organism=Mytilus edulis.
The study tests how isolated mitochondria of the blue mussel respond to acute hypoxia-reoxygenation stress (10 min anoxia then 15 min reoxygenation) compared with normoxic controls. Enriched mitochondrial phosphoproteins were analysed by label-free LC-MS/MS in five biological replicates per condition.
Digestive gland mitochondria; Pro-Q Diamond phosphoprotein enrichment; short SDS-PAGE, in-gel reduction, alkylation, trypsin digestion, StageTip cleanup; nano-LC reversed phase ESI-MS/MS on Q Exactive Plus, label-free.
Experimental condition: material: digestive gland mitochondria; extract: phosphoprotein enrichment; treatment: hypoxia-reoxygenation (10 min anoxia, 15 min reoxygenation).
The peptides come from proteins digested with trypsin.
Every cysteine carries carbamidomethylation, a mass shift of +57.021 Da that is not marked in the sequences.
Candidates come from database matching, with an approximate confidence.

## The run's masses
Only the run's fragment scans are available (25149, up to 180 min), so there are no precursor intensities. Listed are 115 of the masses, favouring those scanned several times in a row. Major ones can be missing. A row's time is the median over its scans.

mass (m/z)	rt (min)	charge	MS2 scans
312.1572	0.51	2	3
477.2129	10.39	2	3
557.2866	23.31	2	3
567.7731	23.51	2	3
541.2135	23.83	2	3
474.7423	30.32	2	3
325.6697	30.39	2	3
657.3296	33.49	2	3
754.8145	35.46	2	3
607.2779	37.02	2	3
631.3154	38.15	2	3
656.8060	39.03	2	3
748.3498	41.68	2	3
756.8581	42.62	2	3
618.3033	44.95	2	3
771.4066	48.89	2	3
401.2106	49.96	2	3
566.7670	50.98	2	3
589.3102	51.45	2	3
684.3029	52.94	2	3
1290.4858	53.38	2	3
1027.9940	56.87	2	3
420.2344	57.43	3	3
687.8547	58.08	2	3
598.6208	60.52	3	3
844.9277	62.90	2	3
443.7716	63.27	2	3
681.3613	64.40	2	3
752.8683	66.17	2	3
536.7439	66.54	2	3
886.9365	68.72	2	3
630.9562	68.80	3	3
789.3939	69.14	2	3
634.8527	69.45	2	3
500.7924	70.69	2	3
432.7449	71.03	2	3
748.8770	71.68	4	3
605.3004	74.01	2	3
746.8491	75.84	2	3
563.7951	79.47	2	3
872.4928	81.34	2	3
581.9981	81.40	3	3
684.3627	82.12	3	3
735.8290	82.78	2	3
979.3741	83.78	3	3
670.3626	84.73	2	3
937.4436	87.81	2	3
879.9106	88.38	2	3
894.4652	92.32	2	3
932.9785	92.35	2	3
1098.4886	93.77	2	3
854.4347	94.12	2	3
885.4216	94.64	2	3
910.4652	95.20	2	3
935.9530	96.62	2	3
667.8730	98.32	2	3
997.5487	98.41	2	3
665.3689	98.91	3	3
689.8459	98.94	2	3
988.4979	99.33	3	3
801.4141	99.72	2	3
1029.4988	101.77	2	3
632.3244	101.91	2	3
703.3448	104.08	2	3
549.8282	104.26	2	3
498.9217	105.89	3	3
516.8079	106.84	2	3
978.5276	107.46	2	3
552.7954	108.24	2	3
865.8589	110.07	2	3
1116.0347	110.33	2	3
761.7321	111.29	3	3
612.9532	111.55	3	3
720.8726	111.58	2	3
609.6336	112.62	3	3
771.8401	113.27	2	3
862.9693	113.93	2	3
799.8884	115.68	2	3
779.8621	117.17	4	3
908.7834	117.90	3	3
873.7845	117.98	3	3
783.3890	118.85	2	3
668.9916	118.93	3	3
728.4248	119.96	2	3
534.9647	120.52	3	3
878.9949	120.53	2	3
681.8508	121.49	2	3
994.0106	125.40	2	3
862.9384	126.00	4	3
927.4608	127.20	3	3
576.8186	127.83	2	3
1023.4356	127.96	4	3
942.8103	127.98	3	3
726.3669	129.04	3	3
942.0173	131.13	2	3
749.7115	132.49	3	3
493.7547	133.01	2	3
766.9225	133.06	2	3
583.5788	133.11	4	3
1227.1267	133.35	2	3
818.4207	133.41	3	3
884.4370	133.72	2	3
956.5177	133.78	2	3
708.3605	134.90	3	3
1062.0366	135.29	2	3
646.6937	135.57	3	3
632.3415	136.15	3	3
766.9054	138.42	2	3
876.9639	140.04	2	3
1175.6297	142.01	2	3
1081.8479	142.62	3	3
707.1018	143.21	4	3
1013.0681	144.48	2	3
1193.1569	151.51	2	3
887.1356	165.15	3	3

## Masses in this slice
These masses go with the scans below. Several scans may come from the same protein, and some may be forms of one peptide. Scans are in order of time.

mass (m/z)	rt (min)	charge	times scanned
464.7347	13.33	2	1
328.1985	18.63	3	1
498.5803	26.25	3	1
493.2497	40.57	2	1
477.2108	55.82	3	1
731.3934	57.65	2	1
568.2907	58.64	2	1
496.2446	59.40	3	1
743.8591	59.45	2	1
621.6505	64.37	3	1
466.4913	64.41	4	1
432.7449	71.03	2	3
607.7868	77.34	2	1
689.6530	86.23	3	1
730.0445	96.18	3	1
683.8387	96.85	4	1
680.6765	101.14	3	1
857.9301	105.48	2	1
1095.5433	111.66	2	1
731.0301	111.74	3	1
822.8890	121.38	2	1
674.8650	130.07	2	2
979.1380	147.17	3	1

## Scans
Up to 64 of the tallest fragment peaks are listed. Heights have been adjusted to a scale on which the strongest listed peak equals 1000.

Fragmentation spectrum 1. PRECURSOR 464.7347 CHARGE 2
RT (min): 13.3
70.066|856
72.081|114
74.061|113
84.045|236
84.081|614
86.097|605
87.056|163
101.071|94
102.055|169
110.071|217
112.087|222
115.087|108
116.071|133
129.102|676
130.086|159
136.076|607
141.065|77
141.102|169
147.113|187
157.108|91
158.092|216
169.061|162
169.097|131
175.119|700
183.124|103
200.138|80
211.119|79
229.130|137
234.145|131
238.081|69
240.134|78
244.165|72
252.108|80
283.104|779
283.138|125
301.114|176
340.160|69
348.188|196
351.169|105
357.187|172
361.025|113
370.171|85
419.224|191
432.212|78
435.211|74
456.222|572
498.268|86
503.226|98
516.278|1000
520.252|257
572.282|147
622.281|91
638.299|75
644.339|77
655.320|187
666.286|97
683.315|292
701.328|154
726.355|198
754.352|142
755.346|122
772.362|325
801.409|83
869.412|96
Possible identities:
* RAEYYAR - 99%
Fragment assignments: 175.119 is y1, 572.282 is y4, 701.328 is y5, 351.169 is y5^2, 772.362 is y6, 357.187 is b3, 520.252 is b4, 683.315 is b5, 754.352 is b6, 157.108 is y1-H2O, 158.092 is y1-NH3, 229.130 is y2-NH3, 211.119 is b2-NH3, 340.160 is b3-NH3, 503.226 is b4-NH3, 666.286 is b5-NH3, 655.320 is a5, 726.355 is a6, 456.222 is precursor-NH3^2, 84.045 is E-H2O immonium, 102.055 is E immonium, 112.087 is R-NH3 immonium, 136.076 is Y immonium

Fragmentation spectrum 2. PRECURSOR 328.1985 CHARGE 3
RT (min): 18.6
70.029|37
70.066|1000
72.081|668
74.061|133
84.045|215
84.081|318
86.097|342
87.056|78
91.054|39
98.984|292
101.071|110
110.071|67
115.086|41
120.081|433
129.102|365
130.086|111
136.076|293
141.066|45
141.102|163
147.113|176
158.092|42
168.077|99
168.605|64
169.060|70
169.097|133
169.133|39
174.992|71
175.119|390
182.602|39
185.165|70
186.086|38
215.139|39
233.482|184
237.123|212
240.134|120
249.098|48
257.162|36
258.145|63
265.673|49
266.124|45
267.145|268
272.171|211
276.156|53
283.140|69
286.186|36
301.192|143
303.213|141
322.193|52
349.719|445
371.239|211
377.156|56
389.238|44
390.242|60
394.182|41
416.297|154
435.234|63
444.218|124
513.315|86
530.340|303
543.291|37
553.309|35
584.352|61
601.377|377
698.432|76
Possible identities:
* QGVPANLKR - 99%
Fragment assignments: 175.119 is y1, 303.213 is y2, 416.297 is y3, 530.340 is y4, 265.673 is y4^2, 601.377 is y5, 301.192 is y5^2, 698.432 is y6, 349.719 is y6^2, 233.482 is y6^3, 186.086 is b2, 286.186 is y2-NH3, 513.315 is y4-NH3, 584.352 is y5-NH3, 168.077 is b2-H2O, 169.060 is b2-NH3, 267.145 is b3-H2O, 435.234 is b5-H2O, 101.071 is a1, 158.092 is a2, 257.162 is a3, 322.193 is precursor-H2O^3, 141.102 is int(PA-CO), 169.097 is int(PA), 283.140 is int(PAN), 70.066 is P immonium, 72.081 is V immonium, 84.045 is Q-NH3 immonium, 84.081 is K-NH3 immonium, 86.097 is L/I immonium, 87.056 is N immonium

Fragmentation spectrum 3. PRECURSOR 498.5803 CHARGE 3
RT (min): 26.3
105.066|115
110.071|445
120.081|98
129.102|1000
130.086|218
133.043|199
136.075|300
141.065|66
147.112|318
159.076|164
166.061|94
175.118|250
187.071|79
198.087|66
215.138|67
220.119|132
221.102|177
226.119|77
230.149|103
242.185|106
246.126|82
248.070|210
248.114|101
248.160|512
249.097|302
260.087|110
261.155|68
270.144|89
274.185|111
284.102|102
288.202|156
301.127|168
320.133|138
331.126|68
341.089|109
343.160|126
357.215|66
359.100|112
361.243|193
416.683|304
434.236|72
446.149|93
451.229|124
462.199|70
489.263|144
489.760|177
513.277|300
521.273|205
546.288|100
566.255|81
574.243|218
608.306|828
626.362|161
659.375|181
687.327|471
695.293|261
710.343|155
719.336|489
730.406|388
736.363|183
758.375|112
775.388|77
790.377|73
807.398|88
Possible identities:
* LKDASGDAQSCITK - 99%
Fragment assignments: 147.112 is y1, 248.160 is y2, 361.243 is y3, 521.273 is y4, 608.306 is y5, 736.363 is y6, 807.398 is y7, 242.185 is b2, 357.215 is b3, 687.327 is b7, 129.102 is y1-H2O, 130.086 is y1-NH3, 230.149 is y2-H2O, 719.336 is y6-NH3, 790.377 is y7-NH3, 260.087 is int(SGD), 331.126 is int(DASG), 462.199 is int(SCIT), 133.043 is C(cam) immonium

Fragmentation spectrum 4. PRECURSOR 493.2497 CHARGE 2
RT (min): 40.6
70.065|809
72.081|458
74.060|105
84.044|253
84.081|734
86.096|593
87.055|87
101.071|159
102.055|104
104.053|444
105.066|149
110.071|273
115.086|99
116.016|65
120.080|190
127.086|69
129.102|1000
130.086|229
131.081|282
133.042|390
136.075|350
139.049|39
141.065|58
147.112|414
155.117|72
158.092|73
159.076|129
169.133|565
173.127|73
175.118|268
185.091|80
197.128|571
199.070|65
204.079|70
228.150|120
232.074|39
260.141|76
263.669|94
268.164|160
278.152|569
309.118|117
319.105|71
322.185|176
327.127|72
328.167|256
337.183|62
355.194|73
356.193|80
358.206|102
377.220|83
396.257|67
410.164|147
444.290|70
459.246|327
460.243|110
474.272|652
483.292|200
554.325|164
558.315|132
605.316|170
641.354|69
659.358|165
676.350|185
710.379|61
Possible identities:
* [-17.0265]-QSQTVHFR - 90%
Fragment assignments: 175.118 is y1, 322.185 is y2, 459.246 is y3, 558.315 is y4, 659.358 is y5, 199.070 is b2, 327.127 is b3, 158.092 is y1-NH3, 641.354 is y5-H2O, 309.118 is b3-H2O, 410.164 is b4-H2O, 84.044 is a1, 72.081 is V immonium, 74.060 is T immonium, 101.071 is Q immonium, 110.071 is H immonium, 120.080 is F immonium

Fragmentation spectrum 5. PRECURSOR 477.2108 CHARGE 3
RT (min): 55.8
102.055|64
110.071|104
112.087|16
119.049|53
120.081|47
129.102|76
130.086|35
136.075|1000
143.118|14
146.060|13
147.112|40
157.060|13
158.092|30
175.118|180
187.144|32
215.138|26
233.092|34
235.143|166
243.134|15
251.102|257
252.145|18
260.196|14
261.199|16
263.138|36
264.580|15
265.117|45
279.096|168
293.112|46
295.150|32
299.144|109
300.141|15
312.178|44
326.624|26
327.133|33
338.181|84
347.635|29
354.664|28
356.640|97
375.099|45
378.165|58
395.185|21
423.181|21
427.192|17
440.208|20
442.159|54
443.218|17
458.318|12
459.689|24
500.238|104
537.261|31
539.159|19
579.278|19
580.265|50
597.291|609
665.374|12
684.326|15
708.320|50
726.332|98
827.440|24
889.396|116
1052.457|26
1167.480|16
Possible identities:
* VYDYYEPGMHR - 99%
Fragment assignments: 175.118 is y1, 312.178 is y2, 443.218 is y3, 500.238 is y4, 597.291 is y5, 726.332 is y6, 889.396 is y7, 1052.457 is y8, 1167.480 is y9, 263.138 is b2, 378.165 is b3, 158.092 is y1-NH3, 295.150 is y2-NH3, 580.265 is y5-NH3, 708.320 is y6-H2O, 354.664 is y6-H2O^2, 235.143 is a2, 251.102 is int(YD-CO), 265.117 is int(YE-CO), 279.096 is int(YD), 293.112 is int(YE), 327.133 is int(YY), 423.181 is int(PGMH), 442.159 is int(YDY), 102.055 is E immonium, 110.071 is H immonium, 112.087 is R-NH3 immonium, 136.075 is Y immonium

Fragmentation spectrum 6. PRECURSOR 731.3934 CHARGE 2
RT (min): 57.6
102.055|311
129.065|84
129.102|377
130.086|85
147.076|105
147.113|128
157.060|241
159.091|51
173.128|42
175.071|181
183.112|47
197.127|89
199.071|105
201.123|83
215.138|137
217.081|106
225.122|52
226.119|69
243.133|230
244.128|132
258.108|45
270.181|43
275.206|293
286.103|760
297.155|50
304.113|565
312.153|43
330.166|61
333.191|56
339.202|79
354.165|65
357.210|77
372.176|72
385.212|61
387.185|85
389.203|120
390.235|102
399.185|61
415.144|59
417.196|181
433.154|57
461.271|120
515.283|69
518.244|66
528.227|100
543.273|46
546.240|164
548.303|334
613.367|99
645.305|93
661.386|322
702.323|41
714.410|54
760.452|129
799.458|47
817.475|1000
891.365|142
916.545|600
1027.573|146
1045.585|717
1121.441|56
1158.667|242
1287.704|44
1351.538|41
Possible identities:
* SSEIEVGVISADKK - 99%
Fragment assignments: 147.113 is y1, 275.206 is y2, 390.235 is y3, 461.271 is y4, 548.303 is y5, 661.386 is y6, 760.452 is y7, 817.475 is y8, 916.545 is y9, 1045.585 is y10, 1158.667 is y11, 1287.704 is y12, 175.071 is b2, 304.113 is b3, 417.196 is b4, 546.240 is b5, 645.305 is b6, 702.323 is b7, 129.102 is y1-H2O, 130.086 is y1-NH3, 799.458 is y8-H2O, 1027.573 is y10-H2O, 157.060 is b2-H2O, 286.103 is b3-H2O, 399.185 is b4-H2O, 528.227 is b5-H2O, 147.076 is a2, 389.203 is a4, 518.244 is a5, 173.128 is int(IS-CO), 183.112 is int(IS-H2O), 199.071 is int(SE-H2O), 201.123 is int(IS), 215.138 is int(EI-CO), 217.081 is int(SE), 225.122 is int(EI-H2O), 243.133 is int(EI), 244.128 is int(DK), 270.181 is int(GVI), 312.153 is int(SEI-H2O), 330.166 is int(SEI), 354.165 is int(EIE-H2O), 357.210 is int(GVIS), 372.176 is int(EIE), 387.185 is int(ISAD), 102.055 is E immonium

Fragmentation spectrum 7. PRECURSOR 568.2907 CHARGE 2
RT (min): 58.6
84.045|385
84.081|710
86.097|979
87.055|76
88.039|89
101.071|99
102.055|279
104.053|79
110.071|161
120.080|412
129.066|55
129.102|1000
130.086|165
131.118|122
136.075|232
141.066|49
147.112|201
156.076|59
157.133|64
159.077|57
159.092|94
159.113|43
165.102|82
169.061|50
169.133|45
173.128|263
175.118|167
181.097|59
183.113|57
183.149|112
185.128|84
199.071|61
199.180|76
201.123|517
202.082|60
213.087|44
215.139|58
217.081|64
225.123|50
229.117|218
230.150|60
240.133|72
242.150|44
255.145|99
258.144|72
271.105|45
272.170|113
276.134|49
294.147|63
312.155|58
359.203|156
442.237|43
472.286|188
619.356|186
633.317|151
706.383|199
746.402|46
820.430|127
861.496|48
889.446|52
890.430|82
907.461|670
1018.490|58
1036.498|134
Possible identities:
* VESNSFLSPR - 99%
Fragment assignments: 175.118 is y1, 272.170 is y2, 359.203 is y3, 472.286 is y4, 619.356 is y5, 706.383 is y6, 820.430 is y7, 907.461 is y8, 1036.498 is y9, 229.117 is b2, 255.145 is y2-NH3, 889.446 is y8-H2O, 890.430 is y8-NH3, 1018.490 is y9-H2O, 201.123 is a2, 199.071 is int(ES-H2O), 202.082 is int(SN), 217.081 is int(ES), 84.045 is E-H2O immonium, 86.097 is L/I immonium, 87.055 is N immonium, 102.055 is E immonium, 120.080 is F immonium

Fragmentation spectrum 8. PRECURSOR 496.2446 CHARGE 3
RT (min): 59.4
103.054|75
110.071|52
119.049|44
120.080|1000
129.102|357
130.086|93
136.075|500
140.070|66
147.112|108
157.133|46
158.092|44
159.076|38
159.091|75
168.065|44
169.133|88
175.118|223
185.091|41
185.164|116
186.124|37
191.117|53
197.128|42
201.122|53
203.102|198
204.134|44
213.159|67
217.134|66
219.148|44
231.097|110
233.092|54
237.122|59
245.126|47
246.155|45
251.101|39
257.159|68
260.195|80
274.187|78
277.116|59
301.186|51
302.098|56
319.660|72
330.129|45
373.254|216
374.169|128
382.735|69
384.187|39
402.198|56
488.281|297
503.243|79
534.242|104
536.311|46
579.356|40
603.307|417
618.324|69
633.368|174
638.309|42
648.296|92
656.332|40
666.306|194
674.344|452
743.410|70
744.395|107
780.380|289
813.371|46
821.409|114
Possible identities:
* SGKETYFADDVVR - 99%
Fragment assignments: 175.118 is y1, 274.187 is y2, 373.254 is y3, 488.281 is y4, 603.307 is y5, 674.344 is y6, 821.409 is y7, 402.198 is b4, 503.243 is b5, 666.306 is b6, 813.371 is b7, 158.092 is y1-NH3, 257.159 is y2-NH3, 656.332 is y6-H2O, 384.187 is b4-H2O, 648.296 is b6-H2O, 638.309 is a6, 186.124 is int(GK), 203.102 is int(ET-CO), 231.097 is int(ET), 302.098 is int(ADD), 330.129 is int(DDV), 120.080 is F immonium, 136.075 is Y immonium

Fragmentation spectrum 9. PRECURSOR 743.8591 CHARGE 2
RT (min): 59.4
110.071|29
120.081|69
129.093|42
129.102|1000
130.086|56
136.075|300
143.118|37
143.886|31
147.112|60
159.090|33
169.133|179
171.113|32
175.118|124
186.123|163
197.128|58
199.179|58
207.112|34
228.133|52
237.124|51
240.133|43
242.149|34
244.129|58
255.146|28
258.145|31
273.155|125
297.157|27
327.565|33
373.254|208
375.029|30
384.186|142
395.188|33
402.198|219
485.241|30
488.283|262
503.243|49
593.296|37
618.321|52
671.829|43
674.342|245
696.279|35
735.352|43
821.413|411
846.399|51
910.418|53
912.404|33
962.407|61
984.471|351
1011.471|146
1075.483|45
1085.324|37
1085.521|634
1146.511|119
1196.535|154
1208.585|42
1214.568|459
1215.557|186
The same neutral mass as scan 8, at another charge and at about the same time. Shared peaks include scan 8's b4, b5, y1, y3, y4, y6 and y7.
Possible identities:
* SGKETYFADDVVR - 99%
Fragment assignments: 175.118 is y1, 373.254 is y3, 488.283 is y4, 674.342 is y6, 821.413 is y7, 984.471 is y8, 1085.521 is y9, 1214.568 is y10, 671.829 is y11^2, 273.155 is b3, 402.198 is b4, 503.243 is b5, 255.146 is b3-H2O, 384.186 is b4-H2O, 485.241 is b5-H2O, 735.352 is precursor-NH3^2, 186.123 is int(GK), 240.133 is int(KE-H2O), 258.145 is int(KE), 120.081 is F immonium, 136.075 is Y immonium

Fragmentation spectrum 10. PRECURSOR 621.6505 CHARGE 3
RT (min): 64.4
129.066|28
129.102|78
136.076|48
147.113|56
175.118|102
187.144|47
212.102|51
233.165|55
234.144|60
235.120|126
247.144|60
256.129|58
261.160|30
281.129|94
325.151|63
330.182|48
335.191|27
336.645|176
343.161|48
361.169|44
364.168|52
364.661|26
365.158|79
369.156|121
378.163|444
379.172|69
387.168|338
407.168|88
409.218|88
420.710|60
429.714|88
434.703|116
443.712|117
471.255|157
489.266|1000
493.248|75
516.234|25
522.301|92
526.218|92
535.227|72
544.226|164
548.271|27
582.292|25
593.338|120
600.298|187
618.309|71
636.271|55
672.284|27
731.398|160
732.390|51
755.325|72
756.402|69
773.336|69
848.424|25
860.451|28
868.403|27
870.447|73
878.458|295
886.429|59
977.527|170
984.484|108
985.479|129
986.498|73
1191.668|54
Possible identities:
* HPGDHQTIVFLEPGTSK - 99%
Fragment assignments: 147.113 is y1, 234.144 is y2, 335.191 is y3, 489.266 is y5, 618.309 is y6, 731.398 is y7, 878.458 is y8, 977.527 is y9, 1191.668 is y11, 235.120 is b2, 407.168 is b4, 544.226 is b5, 672.284 is b6, 336.645 is b6^2, 773.336 is b7, 387.168 is b7^2, 886.429 is b8, 443.712 is b8^2, 985.479 is b9, 493.248 is b9^2, 129.102 is y1-H2O, 471.255 is y5-H2O, 600.298 is y6-H2O, 860.451 is y8-H2O, 526.218 is b5-H2O, 755.325 is b7-H2O, 378.163 is b7-H2O^2, 868.403 is b8-H2O, 434.703 is b8-H2O^2, 379.172 is a4, 516.234 is a5, 233.165 is int(FL-CO), 247.144 is int(VF), 256.129 is int(PGT), 261.160 is int(FL), 343.161 is int(PGTS), 535.227 is int(PGDHQ), 636.271 is int(PGDHQT)

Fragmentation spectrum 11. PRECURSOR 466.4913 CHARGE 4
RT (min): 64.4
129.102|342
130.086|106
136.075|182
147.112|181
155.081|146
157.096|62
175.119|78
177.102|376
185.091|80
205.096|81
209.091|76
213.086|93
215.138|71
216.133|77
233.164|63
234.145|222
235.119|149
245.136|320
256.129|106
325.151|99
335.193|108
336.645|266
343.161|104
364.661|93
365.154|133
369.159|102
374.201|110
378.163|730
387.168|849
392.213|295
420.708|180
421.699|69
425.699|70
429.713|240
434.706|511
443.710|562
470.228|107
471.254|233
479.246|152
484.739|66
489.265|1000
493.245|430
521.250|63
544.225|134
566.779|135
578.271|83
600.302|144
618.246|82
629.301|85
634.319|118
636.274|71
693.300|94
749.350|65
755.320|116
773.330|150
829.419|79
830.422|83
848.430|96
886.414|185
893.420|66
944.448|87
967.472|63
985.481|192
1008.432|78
Same neutral mass as scan 10, in a different charge state and at about the same time. The peaks in common include scan 10's b8, b8^2, b9, b9^2, y1, y2, y3 and y5.
Possible identities:
* HPGDHQTIVFLEPGTSK - 99%
Fragment assignments: 147.112 is y1, 234.145 is y2, 335.193 is y3, 392.213 is y4, 489.265 is y5, 245.136 is y5^2, 235.119 is b2, 544.225 is b5, 336.645 is b6^2, 773.330 is b7, 387.168 is b7^2, 886.414 is b8, 443.710 is b8^2, 985.481 is b9, 493.245 is b9^2, 566.779 is b10^2, 129.102 is y1-H2O, 130.086 is y1-NH3, 216.133 is y2-H2O, 374.201 is y4-H2O, 471.254 is y5-H2O, 600.302 is y6-H2O, 755.320 is b7-H2O, 378.163 is b7-H2O^2, 434.706 is b8-H2O^2, 967.472 is b9-H2O, 155.081 is int(PG), 215.138 is int(TI), 256.129 is int(PGT), 343.161 is int(PGTS), 636.274 is int(PGDHQT)

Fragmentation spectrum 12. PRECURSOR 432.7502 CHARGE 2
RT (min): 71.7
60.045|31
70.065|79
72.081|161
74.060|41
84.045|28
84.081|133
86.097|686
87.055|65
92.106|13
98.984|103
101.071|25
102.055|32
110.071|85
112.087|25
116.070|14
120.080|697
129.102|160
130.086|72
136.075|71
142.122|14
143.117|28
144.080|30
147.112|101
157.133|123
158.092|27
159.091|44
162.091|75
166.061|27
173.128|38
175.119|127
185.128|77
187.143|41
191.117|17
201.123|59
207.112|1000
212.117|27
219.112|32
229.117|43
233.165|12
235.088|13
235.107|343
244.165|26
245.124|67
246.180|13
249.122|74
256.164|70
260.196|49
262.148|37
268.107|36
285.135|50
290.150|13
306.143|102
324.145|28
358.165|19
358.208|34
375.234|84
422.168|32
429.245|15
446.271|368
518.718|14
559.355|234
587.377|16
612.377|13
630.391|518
Possible identities:
* SFAIALSR - 99%
Fragment assignments: 175.119 is y1, 262.148 is y2, 375.234 is y3, 446.271 is y4, 559.355 is y5, 630.391 is y6, 235.107 is b2, 306.143 is b3, 158.092 is y1-NH3, 245.124 is y2-NH3, 358.208 is y3-NH3, 429.245 is y4-NH3, 612.377 is y6-H2O, 60.045 is a1, 207.112 is a2, 157.133 is int(AI-CO), 173.128 is int(LS-CO), 185.128 is int(AI), 191.117 is int(FA-CO), 201.123 is int(LS), 219.112 is int(FA), 256.164 is int(AIA), 86.097 is L/I immonium, 112.087 is R-NH3 immonium, 120.080 is F immonium

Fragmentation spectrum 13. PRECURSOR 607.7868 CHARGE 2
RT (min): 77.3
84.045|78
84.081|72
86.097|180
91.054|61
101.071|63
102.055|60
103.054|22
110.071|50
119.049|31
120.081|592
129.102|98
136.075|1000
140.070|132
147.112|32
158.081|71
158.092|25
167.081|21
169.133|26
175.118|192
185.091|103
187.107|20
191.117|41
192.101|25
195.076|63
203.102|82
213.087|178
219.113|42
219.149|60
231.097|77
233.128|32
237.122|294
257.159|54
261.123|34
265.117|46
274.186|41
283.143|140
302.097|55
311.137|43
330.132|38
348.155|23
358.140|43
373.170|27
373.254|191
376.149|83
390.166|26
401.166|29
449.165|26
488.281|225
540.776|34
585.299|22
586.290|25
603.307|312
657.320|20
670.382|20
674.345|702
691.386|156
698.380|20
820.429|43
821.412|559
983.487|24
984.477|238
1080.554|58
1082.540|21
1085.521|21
Relative to scan 9, this peptide measures about 272.14 Da lighter. Recurring here: scan 9's y1, y3, y4, y6, y7, y8 and y9. Shifted by that mass: scan 9's b5 to 231.097 (b2 here).
Possible identities:
* ETYFADDVVR - 99%
Fragment assignments: 175.118 is y1, 274.186 is y2, 373.254 is y3, 488.281 is y4, 603.307 is y5, 674.345 is y6, 821.412 is y7, 984.477 is y8, 1085.521 is y9, 231.097 is b2, 158.092 is y1-NH3, 257.159 is y2-NH3, 585.299 is y5-H2O, 657.320 is y6-NH3, 213.087 is b2-H2O, 376.149 is b3-H2O, 102.055 is a1, 203.102 is a2, 191.117 is int(FA-CO), 219.113 is int(FA), 237.122 is int(TY-CO), 265.117 is int(TY), 283.143 is int(YF-CO), 302.097 is int(ADD), 311.137 is int(YF), 401.166 is int(ADDV), 449.165 is int(FADD), 84.045 is E-H2O immonium, 120.081 is F immonium, 136.075 is Y immonium

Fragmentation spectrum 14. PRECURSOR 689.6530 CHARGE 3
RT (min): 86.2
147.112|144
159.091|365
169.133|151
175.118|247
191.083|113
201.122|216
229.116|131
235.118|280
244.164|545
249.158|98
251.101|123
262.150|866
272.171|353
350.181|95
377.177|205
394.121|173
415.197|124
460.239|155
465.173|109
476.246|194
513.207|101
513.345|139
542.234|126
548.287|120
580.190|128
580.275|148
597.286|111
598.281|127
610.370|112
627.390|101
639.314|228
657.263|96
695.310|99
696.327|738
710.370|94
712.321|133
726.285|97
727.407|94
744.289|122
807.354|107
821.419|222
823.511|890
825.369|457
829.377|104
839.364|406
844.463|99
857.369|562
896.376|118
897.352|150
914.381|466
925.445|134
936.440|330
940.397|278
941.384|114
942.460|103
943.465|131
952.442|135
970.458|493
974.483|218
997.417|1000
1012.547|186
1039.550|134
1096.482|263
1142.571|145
Possible identities:
* GSPHYDSLLVGDEGYVDSR selected as M+1 - 99%
Fragment assignments: 175.118 is y1, 262.150 is y2, 377.177 is y3, 476.246 is y4, 639.314 is y5, 696.327 is y6, 825.369 is y7, 940.397 is y8, 997.417 is y9, 1096.482 is y10, 542.234 is b5, 657.263 is b6, 744.289 is b7, 857.369 is b8, 970.458 is b9, 807.354 is y7-H2O, 726.285 is b7-H2O, 839.364 is b8-H2O, 952.442 is b9-H2O, 829.377 is a8, 942.460 is a9, 201.122 is int(SL), 235.118 is int(PH), 513.207 is int(PHYD), 943.465 is a9 13C

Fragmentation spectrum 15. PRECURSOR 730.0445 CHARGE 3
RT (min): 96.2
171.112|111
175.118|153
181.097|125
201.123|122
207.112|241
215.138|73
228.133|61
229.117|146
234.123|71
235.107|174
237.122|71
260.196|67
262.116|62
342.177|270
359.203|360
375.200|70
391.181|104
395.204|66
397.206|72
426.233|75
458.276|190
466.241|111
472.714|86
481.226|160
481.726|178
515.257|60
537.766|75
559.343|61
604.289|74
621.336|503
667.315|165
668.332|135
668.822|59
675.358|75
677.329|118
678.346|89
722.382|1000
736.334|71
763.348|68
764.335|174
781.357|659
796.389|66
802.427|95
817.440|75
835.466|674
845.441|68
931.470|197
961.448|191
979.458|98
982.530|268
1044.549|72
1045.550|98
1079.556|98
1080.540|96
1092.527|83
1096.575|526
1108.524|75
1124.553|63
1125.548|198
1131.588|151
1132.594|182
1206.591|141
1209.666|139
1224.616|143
Possible identities:
* LGSHASNNPTLNFLTYVPSR - 99%
Fragment assignments: 175.118 is y1, 359.203 is y3, 458.276 is y4, 621.336 is y5, 722.382 is y6, 835.466 is y7, 982.530 is y8, 1096.575 is y9, 1209.666 is y10, 171.112 is b2, 395.204 is b4, 466.241 is b5, 667.315 is b7, 781.357 is b8, 391.181 is b8^2, 979.458 is b10, 1206.591 is b12, 677.329 is b13^2, 342.177 is y3-NH3, 1079.556 is y9-NH3, 763.348 is b8-H2O, 764.335 is b8-NH3, 961.448 is b10-H2O, 481.226 is b10-H2O^2, 537.766 is b11-H2O^2, 668.332 is b13-H2O^2, 668.822 is b13-NH3^2, 215.138 is int(TL), 228.133 is int(LN), 234.123 is int(NF-CO), 262.116 is int(NF), 375.200 is int(LNF), 426.233 is int(NPTL), 481.726 is b10-H2O^2 13C

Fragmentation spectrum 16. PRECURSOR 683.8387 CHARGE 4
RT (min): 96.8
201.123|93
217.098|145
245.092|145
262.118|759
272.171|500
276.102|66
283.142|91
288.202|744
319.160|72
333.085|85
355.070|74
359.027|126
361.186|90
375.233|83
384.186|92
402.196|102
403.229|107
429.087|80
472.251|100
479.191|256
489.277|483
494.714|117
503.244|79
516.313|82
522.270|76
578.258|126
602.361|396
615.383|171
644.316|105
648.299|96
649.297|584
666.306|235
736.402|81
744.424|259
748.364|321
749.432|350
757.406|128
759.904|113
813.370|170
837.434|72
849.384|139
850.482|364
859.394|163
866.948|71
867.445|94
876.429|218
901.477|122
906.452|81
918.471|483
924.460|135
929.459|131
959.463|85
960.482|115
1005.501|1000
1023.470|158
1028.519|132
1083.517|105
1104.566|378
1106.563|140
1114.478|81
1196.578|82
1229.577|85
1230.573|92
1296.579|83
Possible identities:
* SGKETYFADDVVRDNPSTFINTVR selected as M+1 - 99%
Fragment assignments: 375.233 is y3, 489.277 is y4, 602.361 is y5, 749.432 is y6, 850.482 is y7, 759.904 is y13^2, 866.948 is y15^2, 924.460 is y16^2, 402.196 is b4, 503.244 is b5, 666.306 is b6, 813.370 is b7, 1114.478 is b10, 849.384 is b15^2, 748.364 is b20^3, 1229.577 is b22^2, 472.251 is y4-NH3, 384.186 is b4-H2O, 648.299 is b6-H2O, 649.297 is b6-H2O 13C, 867.445 is y15^2 13C

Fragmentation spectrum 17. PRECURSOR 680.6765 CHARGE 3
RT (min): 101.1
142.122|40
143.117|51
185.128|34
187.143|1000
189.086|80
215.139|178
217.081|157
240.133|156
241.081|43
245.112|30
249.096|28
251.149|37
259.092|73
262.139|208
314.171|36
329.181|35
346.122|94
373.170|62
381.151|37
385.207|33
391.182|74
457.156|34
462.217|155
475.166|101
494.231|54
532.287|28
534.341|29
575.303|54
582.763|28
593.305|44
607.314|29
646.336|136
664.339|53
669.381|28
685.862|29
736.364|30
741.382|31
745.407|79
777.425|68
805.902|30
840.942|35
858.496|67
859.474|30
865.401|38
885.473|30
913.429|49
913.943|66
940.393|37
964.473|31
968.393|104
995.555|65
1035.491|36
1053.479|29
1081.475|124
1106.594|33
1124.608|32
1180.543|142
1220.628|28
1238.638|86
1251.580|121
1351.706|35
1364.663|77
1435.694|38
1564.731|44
Possible identities:
* TLSEEEIDQHLVAIAEKD - 99%
Fragment assignments: 262.139 is y2, 391.182 is y3, 462.217 is y4, 575.303 is y5, 646.336 is y6, 745.407 is y7, 858.496 is y8, 995.555 is y9, 1238.638 is y11, 1351.706 is y12, 913.429 is y16^2, 215.139 is b2, 245.112 is y2-NH3, 373.170 is y3-H2O, 1106.594 is y10-NH3, 1220.628 is y11-H2O, 582.763 is b10-H2O^2, 187.143 is a2, 185.128 is int(AI), 189.086 is int(SE-CO), 217.081 is int(SE), 241.081 is int(EE-H2O), 251.149 is int(HL), 259.092 is int(EE), 314.171 is int(IAE), 329.181 is int(AEK), 346.122 is int(SEE), 381.151 is int(DQH), 385.207 is int(AIAE), 475.166 is int(SEEE), 494.231 is int(IDQH)

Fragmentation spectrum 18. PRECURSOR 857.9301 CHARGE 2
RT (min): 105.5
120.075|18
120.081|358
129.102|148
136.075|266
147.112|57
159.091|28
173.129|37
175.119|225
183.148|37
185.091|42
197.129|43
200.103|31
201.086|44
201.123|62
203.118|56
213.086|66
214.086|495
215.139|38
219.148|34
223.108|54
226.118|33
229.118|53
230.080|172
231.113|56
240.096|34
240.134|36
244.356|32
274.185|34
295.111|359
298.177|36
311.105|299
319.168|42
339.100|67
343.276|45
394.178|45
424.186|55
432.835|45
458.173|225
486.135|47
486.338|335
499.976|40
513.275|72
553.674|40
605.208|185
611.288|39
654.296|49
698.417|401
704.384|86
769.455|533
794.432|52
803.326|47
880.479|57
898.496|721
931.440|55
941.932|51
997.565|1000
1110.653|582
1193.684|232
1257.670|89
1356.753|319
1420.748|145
Possible identities:
* FM[+15.9949]YM[+15.9949]IVEAPDIVVR - 99%
Fragment assignments: 175.119 is y1, 274.185 is y2, 486.338 is y4, 698.417 is y6, 769.455 is y7, 898.496 is y8, 997.565 is y9, 1110.653 is y10, 1420.748 is y12, 295.111 is b2, 458.173 is b3, 605.208 is b4, 880.479 is y8-H2O, 1193.684 is y11-CH4SO, 1356.753 is y12-CH4SO, 231.113 is b2-CH4SO, 394.178 is b3-CH4SO, 654.296 is b5-CH4SO, 185.091 is int(PD-CO), 201.086 is int(EA), 201.123 is int(VE-CO), 213.086 is int(PD), 229.118 is int(VE), 311.105 is int(M[+15.9949]Y), 424.186 is int(YM[+15.9949]I), 120.081 is F immonium, 136.075 is Y immonium

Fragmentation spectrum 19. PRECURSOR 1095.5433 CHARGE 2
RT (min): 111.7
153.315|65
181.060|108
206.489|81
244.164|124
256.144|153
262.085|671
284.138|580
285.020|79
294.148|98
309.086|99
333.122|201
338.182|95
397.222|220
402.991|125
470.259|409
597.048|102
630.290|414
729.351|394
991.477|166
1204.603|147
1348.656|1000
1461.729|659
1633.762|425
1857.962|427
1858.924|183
Possible identities:
* NM[+15.9949]APWIIGSNVYVVCPEPK - 99%
Fragment assignments: 244.164 is y2, 470.259 is y4, 630.290 is y5, 991.477 is y8, 1204.603 is y10, 1348.656 is y12, 1857.962 is y16, 262.085 is b2, 333.122 is b3, 1461.729 is b13, 256.144 is int(PW-CO), 284.138 is int(PW), 397.222 is int(PWI)

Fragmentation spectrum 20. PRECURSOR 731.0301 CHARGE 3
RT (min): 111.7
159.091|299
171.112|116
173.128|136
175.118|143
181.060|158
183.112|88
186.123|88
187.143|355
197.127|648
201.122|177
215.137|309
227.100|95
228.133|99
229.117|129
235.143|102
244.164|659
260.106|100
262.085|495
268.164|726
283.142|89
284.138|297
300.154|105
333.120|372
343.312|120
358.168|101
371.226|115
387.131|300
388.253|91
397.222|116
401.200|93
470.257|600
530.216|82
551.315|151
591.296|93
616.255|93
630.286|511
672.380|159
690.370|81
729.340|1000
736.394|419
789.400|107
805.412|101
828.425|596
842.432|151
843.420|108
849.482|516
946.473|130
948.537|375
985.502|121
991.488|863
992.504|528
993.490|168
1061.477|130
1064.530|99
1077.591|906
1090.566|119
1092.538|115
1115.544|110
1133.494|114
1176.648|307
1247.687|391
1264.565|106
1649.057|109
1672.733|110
Possible identities:
* NM[+15.9949]APWIIGSNVYVVCPEPK selected as M+1 - 98%
Fragment assignments: 244.164 is y2, 470.257 is y4, 630.286 is y5, 828.425 is y7, 991.488 is y8, 1090.566 is y9, 262.085 is b2, 333.120 is b3, 616.255 is b5, 729.340 is b6, 842.432 is b7, 358.168 is int(GSNV), 371.226 is int(IIGS), 387.131 is int(CPE), 397.222 is int(PWI), 159.091 is W immonium

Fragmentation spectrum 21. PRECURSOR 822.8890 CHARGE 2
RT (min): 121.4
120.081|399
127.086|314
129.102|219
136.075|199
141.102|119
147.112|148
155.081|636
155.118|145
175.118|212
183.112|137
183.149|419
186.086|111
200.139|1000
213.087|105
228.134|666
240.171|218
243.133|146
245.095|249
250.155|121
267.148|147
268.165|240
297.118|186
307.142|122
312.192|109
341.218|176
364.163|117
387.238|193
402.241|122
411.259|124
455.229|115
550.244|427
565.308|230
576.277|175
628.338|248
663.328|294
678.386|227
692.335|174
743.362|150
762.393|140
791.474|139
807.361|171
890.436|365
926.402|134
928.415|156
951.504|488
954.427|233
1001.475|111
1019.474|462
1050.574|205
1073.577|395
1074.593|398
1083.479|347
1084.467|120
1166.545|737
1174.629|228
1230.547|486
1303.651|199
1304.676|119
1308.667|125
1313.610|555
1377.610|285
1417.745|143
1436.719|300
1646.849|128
Possible identities:
* GPIFFEFDM[+15.9949]EQIR - 99%
Fragment assignments: 175.118 is y1, 692.335 is y5, 807.361 is y6, 954.427 is y7, 1083.479 is y8, 1230.547 is y9, 1377.610 is y10, 155.081 is b2, 268.165 is b3, 628.338 is y5-CH4SO, 743.362 is y6-CH4SO, 890.436 is y7-CH4SO, 1019.474 is y8-CH4SO, 1166.545 is y9-CH4SO, 1313.610 is y10-CH4SO, 250.155 is b3-H2O, 127.086 is a2, 240.171 is a3, 120.081 is F immonium

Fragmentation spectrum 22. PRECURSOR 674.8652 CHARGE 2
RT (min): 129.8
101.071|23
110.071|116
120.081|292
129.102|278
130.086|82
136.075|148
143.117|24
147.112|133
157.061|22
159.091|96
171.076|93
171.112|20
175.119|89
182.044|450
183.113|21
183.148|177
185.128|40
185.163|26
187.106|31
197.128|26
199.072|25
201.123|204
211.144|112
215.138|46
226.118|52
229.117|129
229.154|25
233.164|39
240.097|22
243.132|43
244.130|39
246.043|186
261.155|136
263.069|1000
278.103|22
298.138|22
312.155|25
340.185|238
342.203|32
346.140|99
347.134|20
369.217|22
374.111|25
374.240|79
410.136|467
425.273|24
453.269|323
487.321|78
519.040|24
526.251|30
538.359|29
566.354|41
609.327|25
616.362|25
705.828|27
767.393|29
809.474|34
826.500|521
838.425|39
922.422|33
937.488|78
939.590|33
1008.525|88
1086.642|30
Possible identities:
* DM[+15.9949]FIPIELLNK - 99%
Fragment assignments: 147.112 is y1, 261.155 is y2, 374.240 is y3, 487.321 is y4, 616.362 is y5, 826.500 is y7, 939.590 is y8, 1086.642 is y9, 263.069 is b2, 410.136 is b3, 129.102 is y1-H2O, 130.086 is y1-NH3, 244.130 is y2-NH3, 809.474 is y7-NH3, 199.072 is b2-CH4SO, 346.140 is b3-CH4SO, 183.148 is int(IP-CO), 211.144 is int(IP), 215.138 is int(IE-CO), 243.132 is int(IE), 340.185 is int(PIE), 453.269 is int(IPIE), 566.354 is int(PIELL), 120.081 is F immonium

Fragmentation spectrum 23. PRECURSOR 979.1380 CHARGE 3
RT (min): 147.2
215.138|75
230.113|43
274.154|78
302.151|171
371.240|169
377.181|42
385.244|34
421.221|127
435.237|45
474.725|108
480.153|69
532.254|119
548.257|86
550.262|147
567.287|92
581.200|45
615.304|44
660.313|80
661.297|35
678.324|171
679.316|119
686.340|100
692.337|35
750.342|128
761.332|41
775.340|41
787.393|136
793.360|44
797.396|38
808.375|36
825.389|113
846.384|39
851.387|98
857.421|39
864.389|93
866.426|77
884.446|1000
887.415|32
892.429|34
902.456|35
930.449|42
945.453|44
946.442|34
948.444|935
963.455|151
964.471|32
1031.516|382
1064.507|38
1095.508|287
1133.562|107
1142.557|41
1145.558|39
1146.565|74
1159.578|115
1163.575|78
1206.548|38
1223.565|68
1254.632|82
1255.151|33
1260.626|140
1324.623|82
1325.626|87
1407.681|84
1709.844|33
Possible identities:
* AVLTCFGDVVTPGFFTQFPTAEDIM[+15.9949]R - 99%
Fragment assignments: 435.237 is y3, 550.262 is y4, 750.342 is y6, 851.387 is y7, 948.444 is y8, 474.725 is y8^2, 1095.508 is y9, 548.257 is y9^2, 1223.565 is y10, 1324.623 is y11, 385.244 is b4, 692.337 is b6, 864.389 is b8, 963.455 is b9, 1163.575 is b11, 1260.626 is b12, 371.240 is y3-CH4SO, 532.254 is y4-H2O, 615.304 is y5-CH4SO, 661.297 is y5-H2O, 686.340 is y6-CH4SO, 787.393 is y7-CH4SO, 884.446 is y8-CH4SO, 1031.516 is y9-CH4SO, 1159.578 is y10-CH4SO, 1206.548 is y10-NH3, 1407.681 is y12-CH4SO, 846.384 is b8-H2O, 945.453 is b9-H2O, 1145.558 is b11-H2O, 215.138 is int(LT), 230.113 is int(TQ), 302.151 is int(PGF), 377.181 is int(FTQ), 480.153 is int(CFGD), 678.324 is int(PGFFTQ), 1325.626 is y11 13C

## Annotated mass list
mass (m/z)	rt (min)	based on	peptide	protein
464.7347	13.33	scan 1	RAEYYAR	CD109 (A0A8S3PUP2)
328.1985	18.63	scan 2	QGVPANLKR	CD109 (A0A8S3PUP2)
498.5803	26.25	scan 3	LKDASGDAQSCITK	CD109 (A0A8S3PUP2)
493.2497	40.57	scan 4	[-17.0265]-QSQTVHFR	CD109 (A0A8S3PUP2)
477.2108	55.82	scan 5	VYDYYEPGMHR	CD109 (A0A8S3PUP2)
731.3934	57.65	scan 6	SSEIEVGVISADKK	Proteasome subunit alpha type (A0A8S3UDH9)
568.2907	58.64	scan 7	VESNSFLSPR	PIGS (A0A8S3TZB0)
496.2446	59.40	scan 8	SGKETYFADDVVR	CD109 (A0A8S3PUP2)
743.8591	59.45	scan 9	SGKETYFADDVVR	CD109 (A0A8S3PUP2)
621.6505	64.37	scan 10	HPGDHQTIVFLEPGTSK	CD109 (A0A8S3PUP2)
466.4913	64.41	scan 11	HPGDHQTIVFLEPGTSK	CD109 (A0A8S3PUP2)
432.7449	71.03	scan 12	SFAIALSR	CD109 (A0A8S3PUP2)
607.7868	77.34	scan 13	ETYFADDVVR	CD109 (A0A8S3PUP2)
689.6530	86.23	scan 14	GSPHYDSLLVGDEGYVDSR selected as M+1	CD109 (A0A8S3PUP2)
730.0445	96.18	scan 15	LGSHASNNPTLNFLTYVPSR	PIGS (A0A8S3TZB0)
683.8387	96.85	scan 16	SGKETYFADDVVRDNPSTFINTVR selected as M+1	CD109 (A0A8S3PUP2)
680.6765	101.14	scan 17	TLSEEEIDQHLVAIAEKD	Proteasome subunit alpha type (A0A8S3UDH9)
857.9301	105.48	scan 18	FM[+15.9949]YM[+15.9949]IVEAPDIVVR	CD109 (A0A8S3PUP2)
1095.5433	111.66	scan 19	NM[+15.9949]APWIIGSNVYVVCPEPK	Large ribosomal subunit protein uL10m (A0A8S3U6I3)
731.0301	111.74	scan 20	NM[+15.9949]APWIIGSNVYVVCPEPK selected as M+1	Large ribosomal subunit protein uL10m (A0A8S3U6I3)
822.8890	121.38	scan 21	GPIFFEFDM[+15.9949]EQIR	CD109 (A0A8S3PUP2)
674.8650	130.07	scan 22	DM[+15.9949]FIPIELLNK	CD109 (A0A8S3PUP2)
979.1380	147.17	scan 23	AVLTCFGDVVTPGFFTQFPTAEDIM[+15.9949]R	CD109 (A0A8S3PUP2)

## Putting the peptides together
- Scans 1, 2, 3, 4, 5, 8, 9, 10, 11, 12, 13, 14, 16, 18, 21, 22 and 23: 15 peptides of CD109 (MEDL_2887, A0A8S3PUP2). These scans cover residues 178-185, 322-334, 540-547, 779-792, 820-838, 843-859, 948-973, 1063-1073, 1130-1143, 1195-1218, 1439-1453 and 1490-1500 of its 1558 residues.
- Scans 6 and 17: 2 peptides of Proteasome subunit alpha type (MEDL_52986, A0A8S3UDH9). These scans cover residues 212-225 and 229-246 of its 246 residues.
- Scans 7 and 15: 2 peptides of PIGS (MEDL_46755, A0A8S3TZB0). These scans cover residues 308-327 and 342-351 of its 548 residues.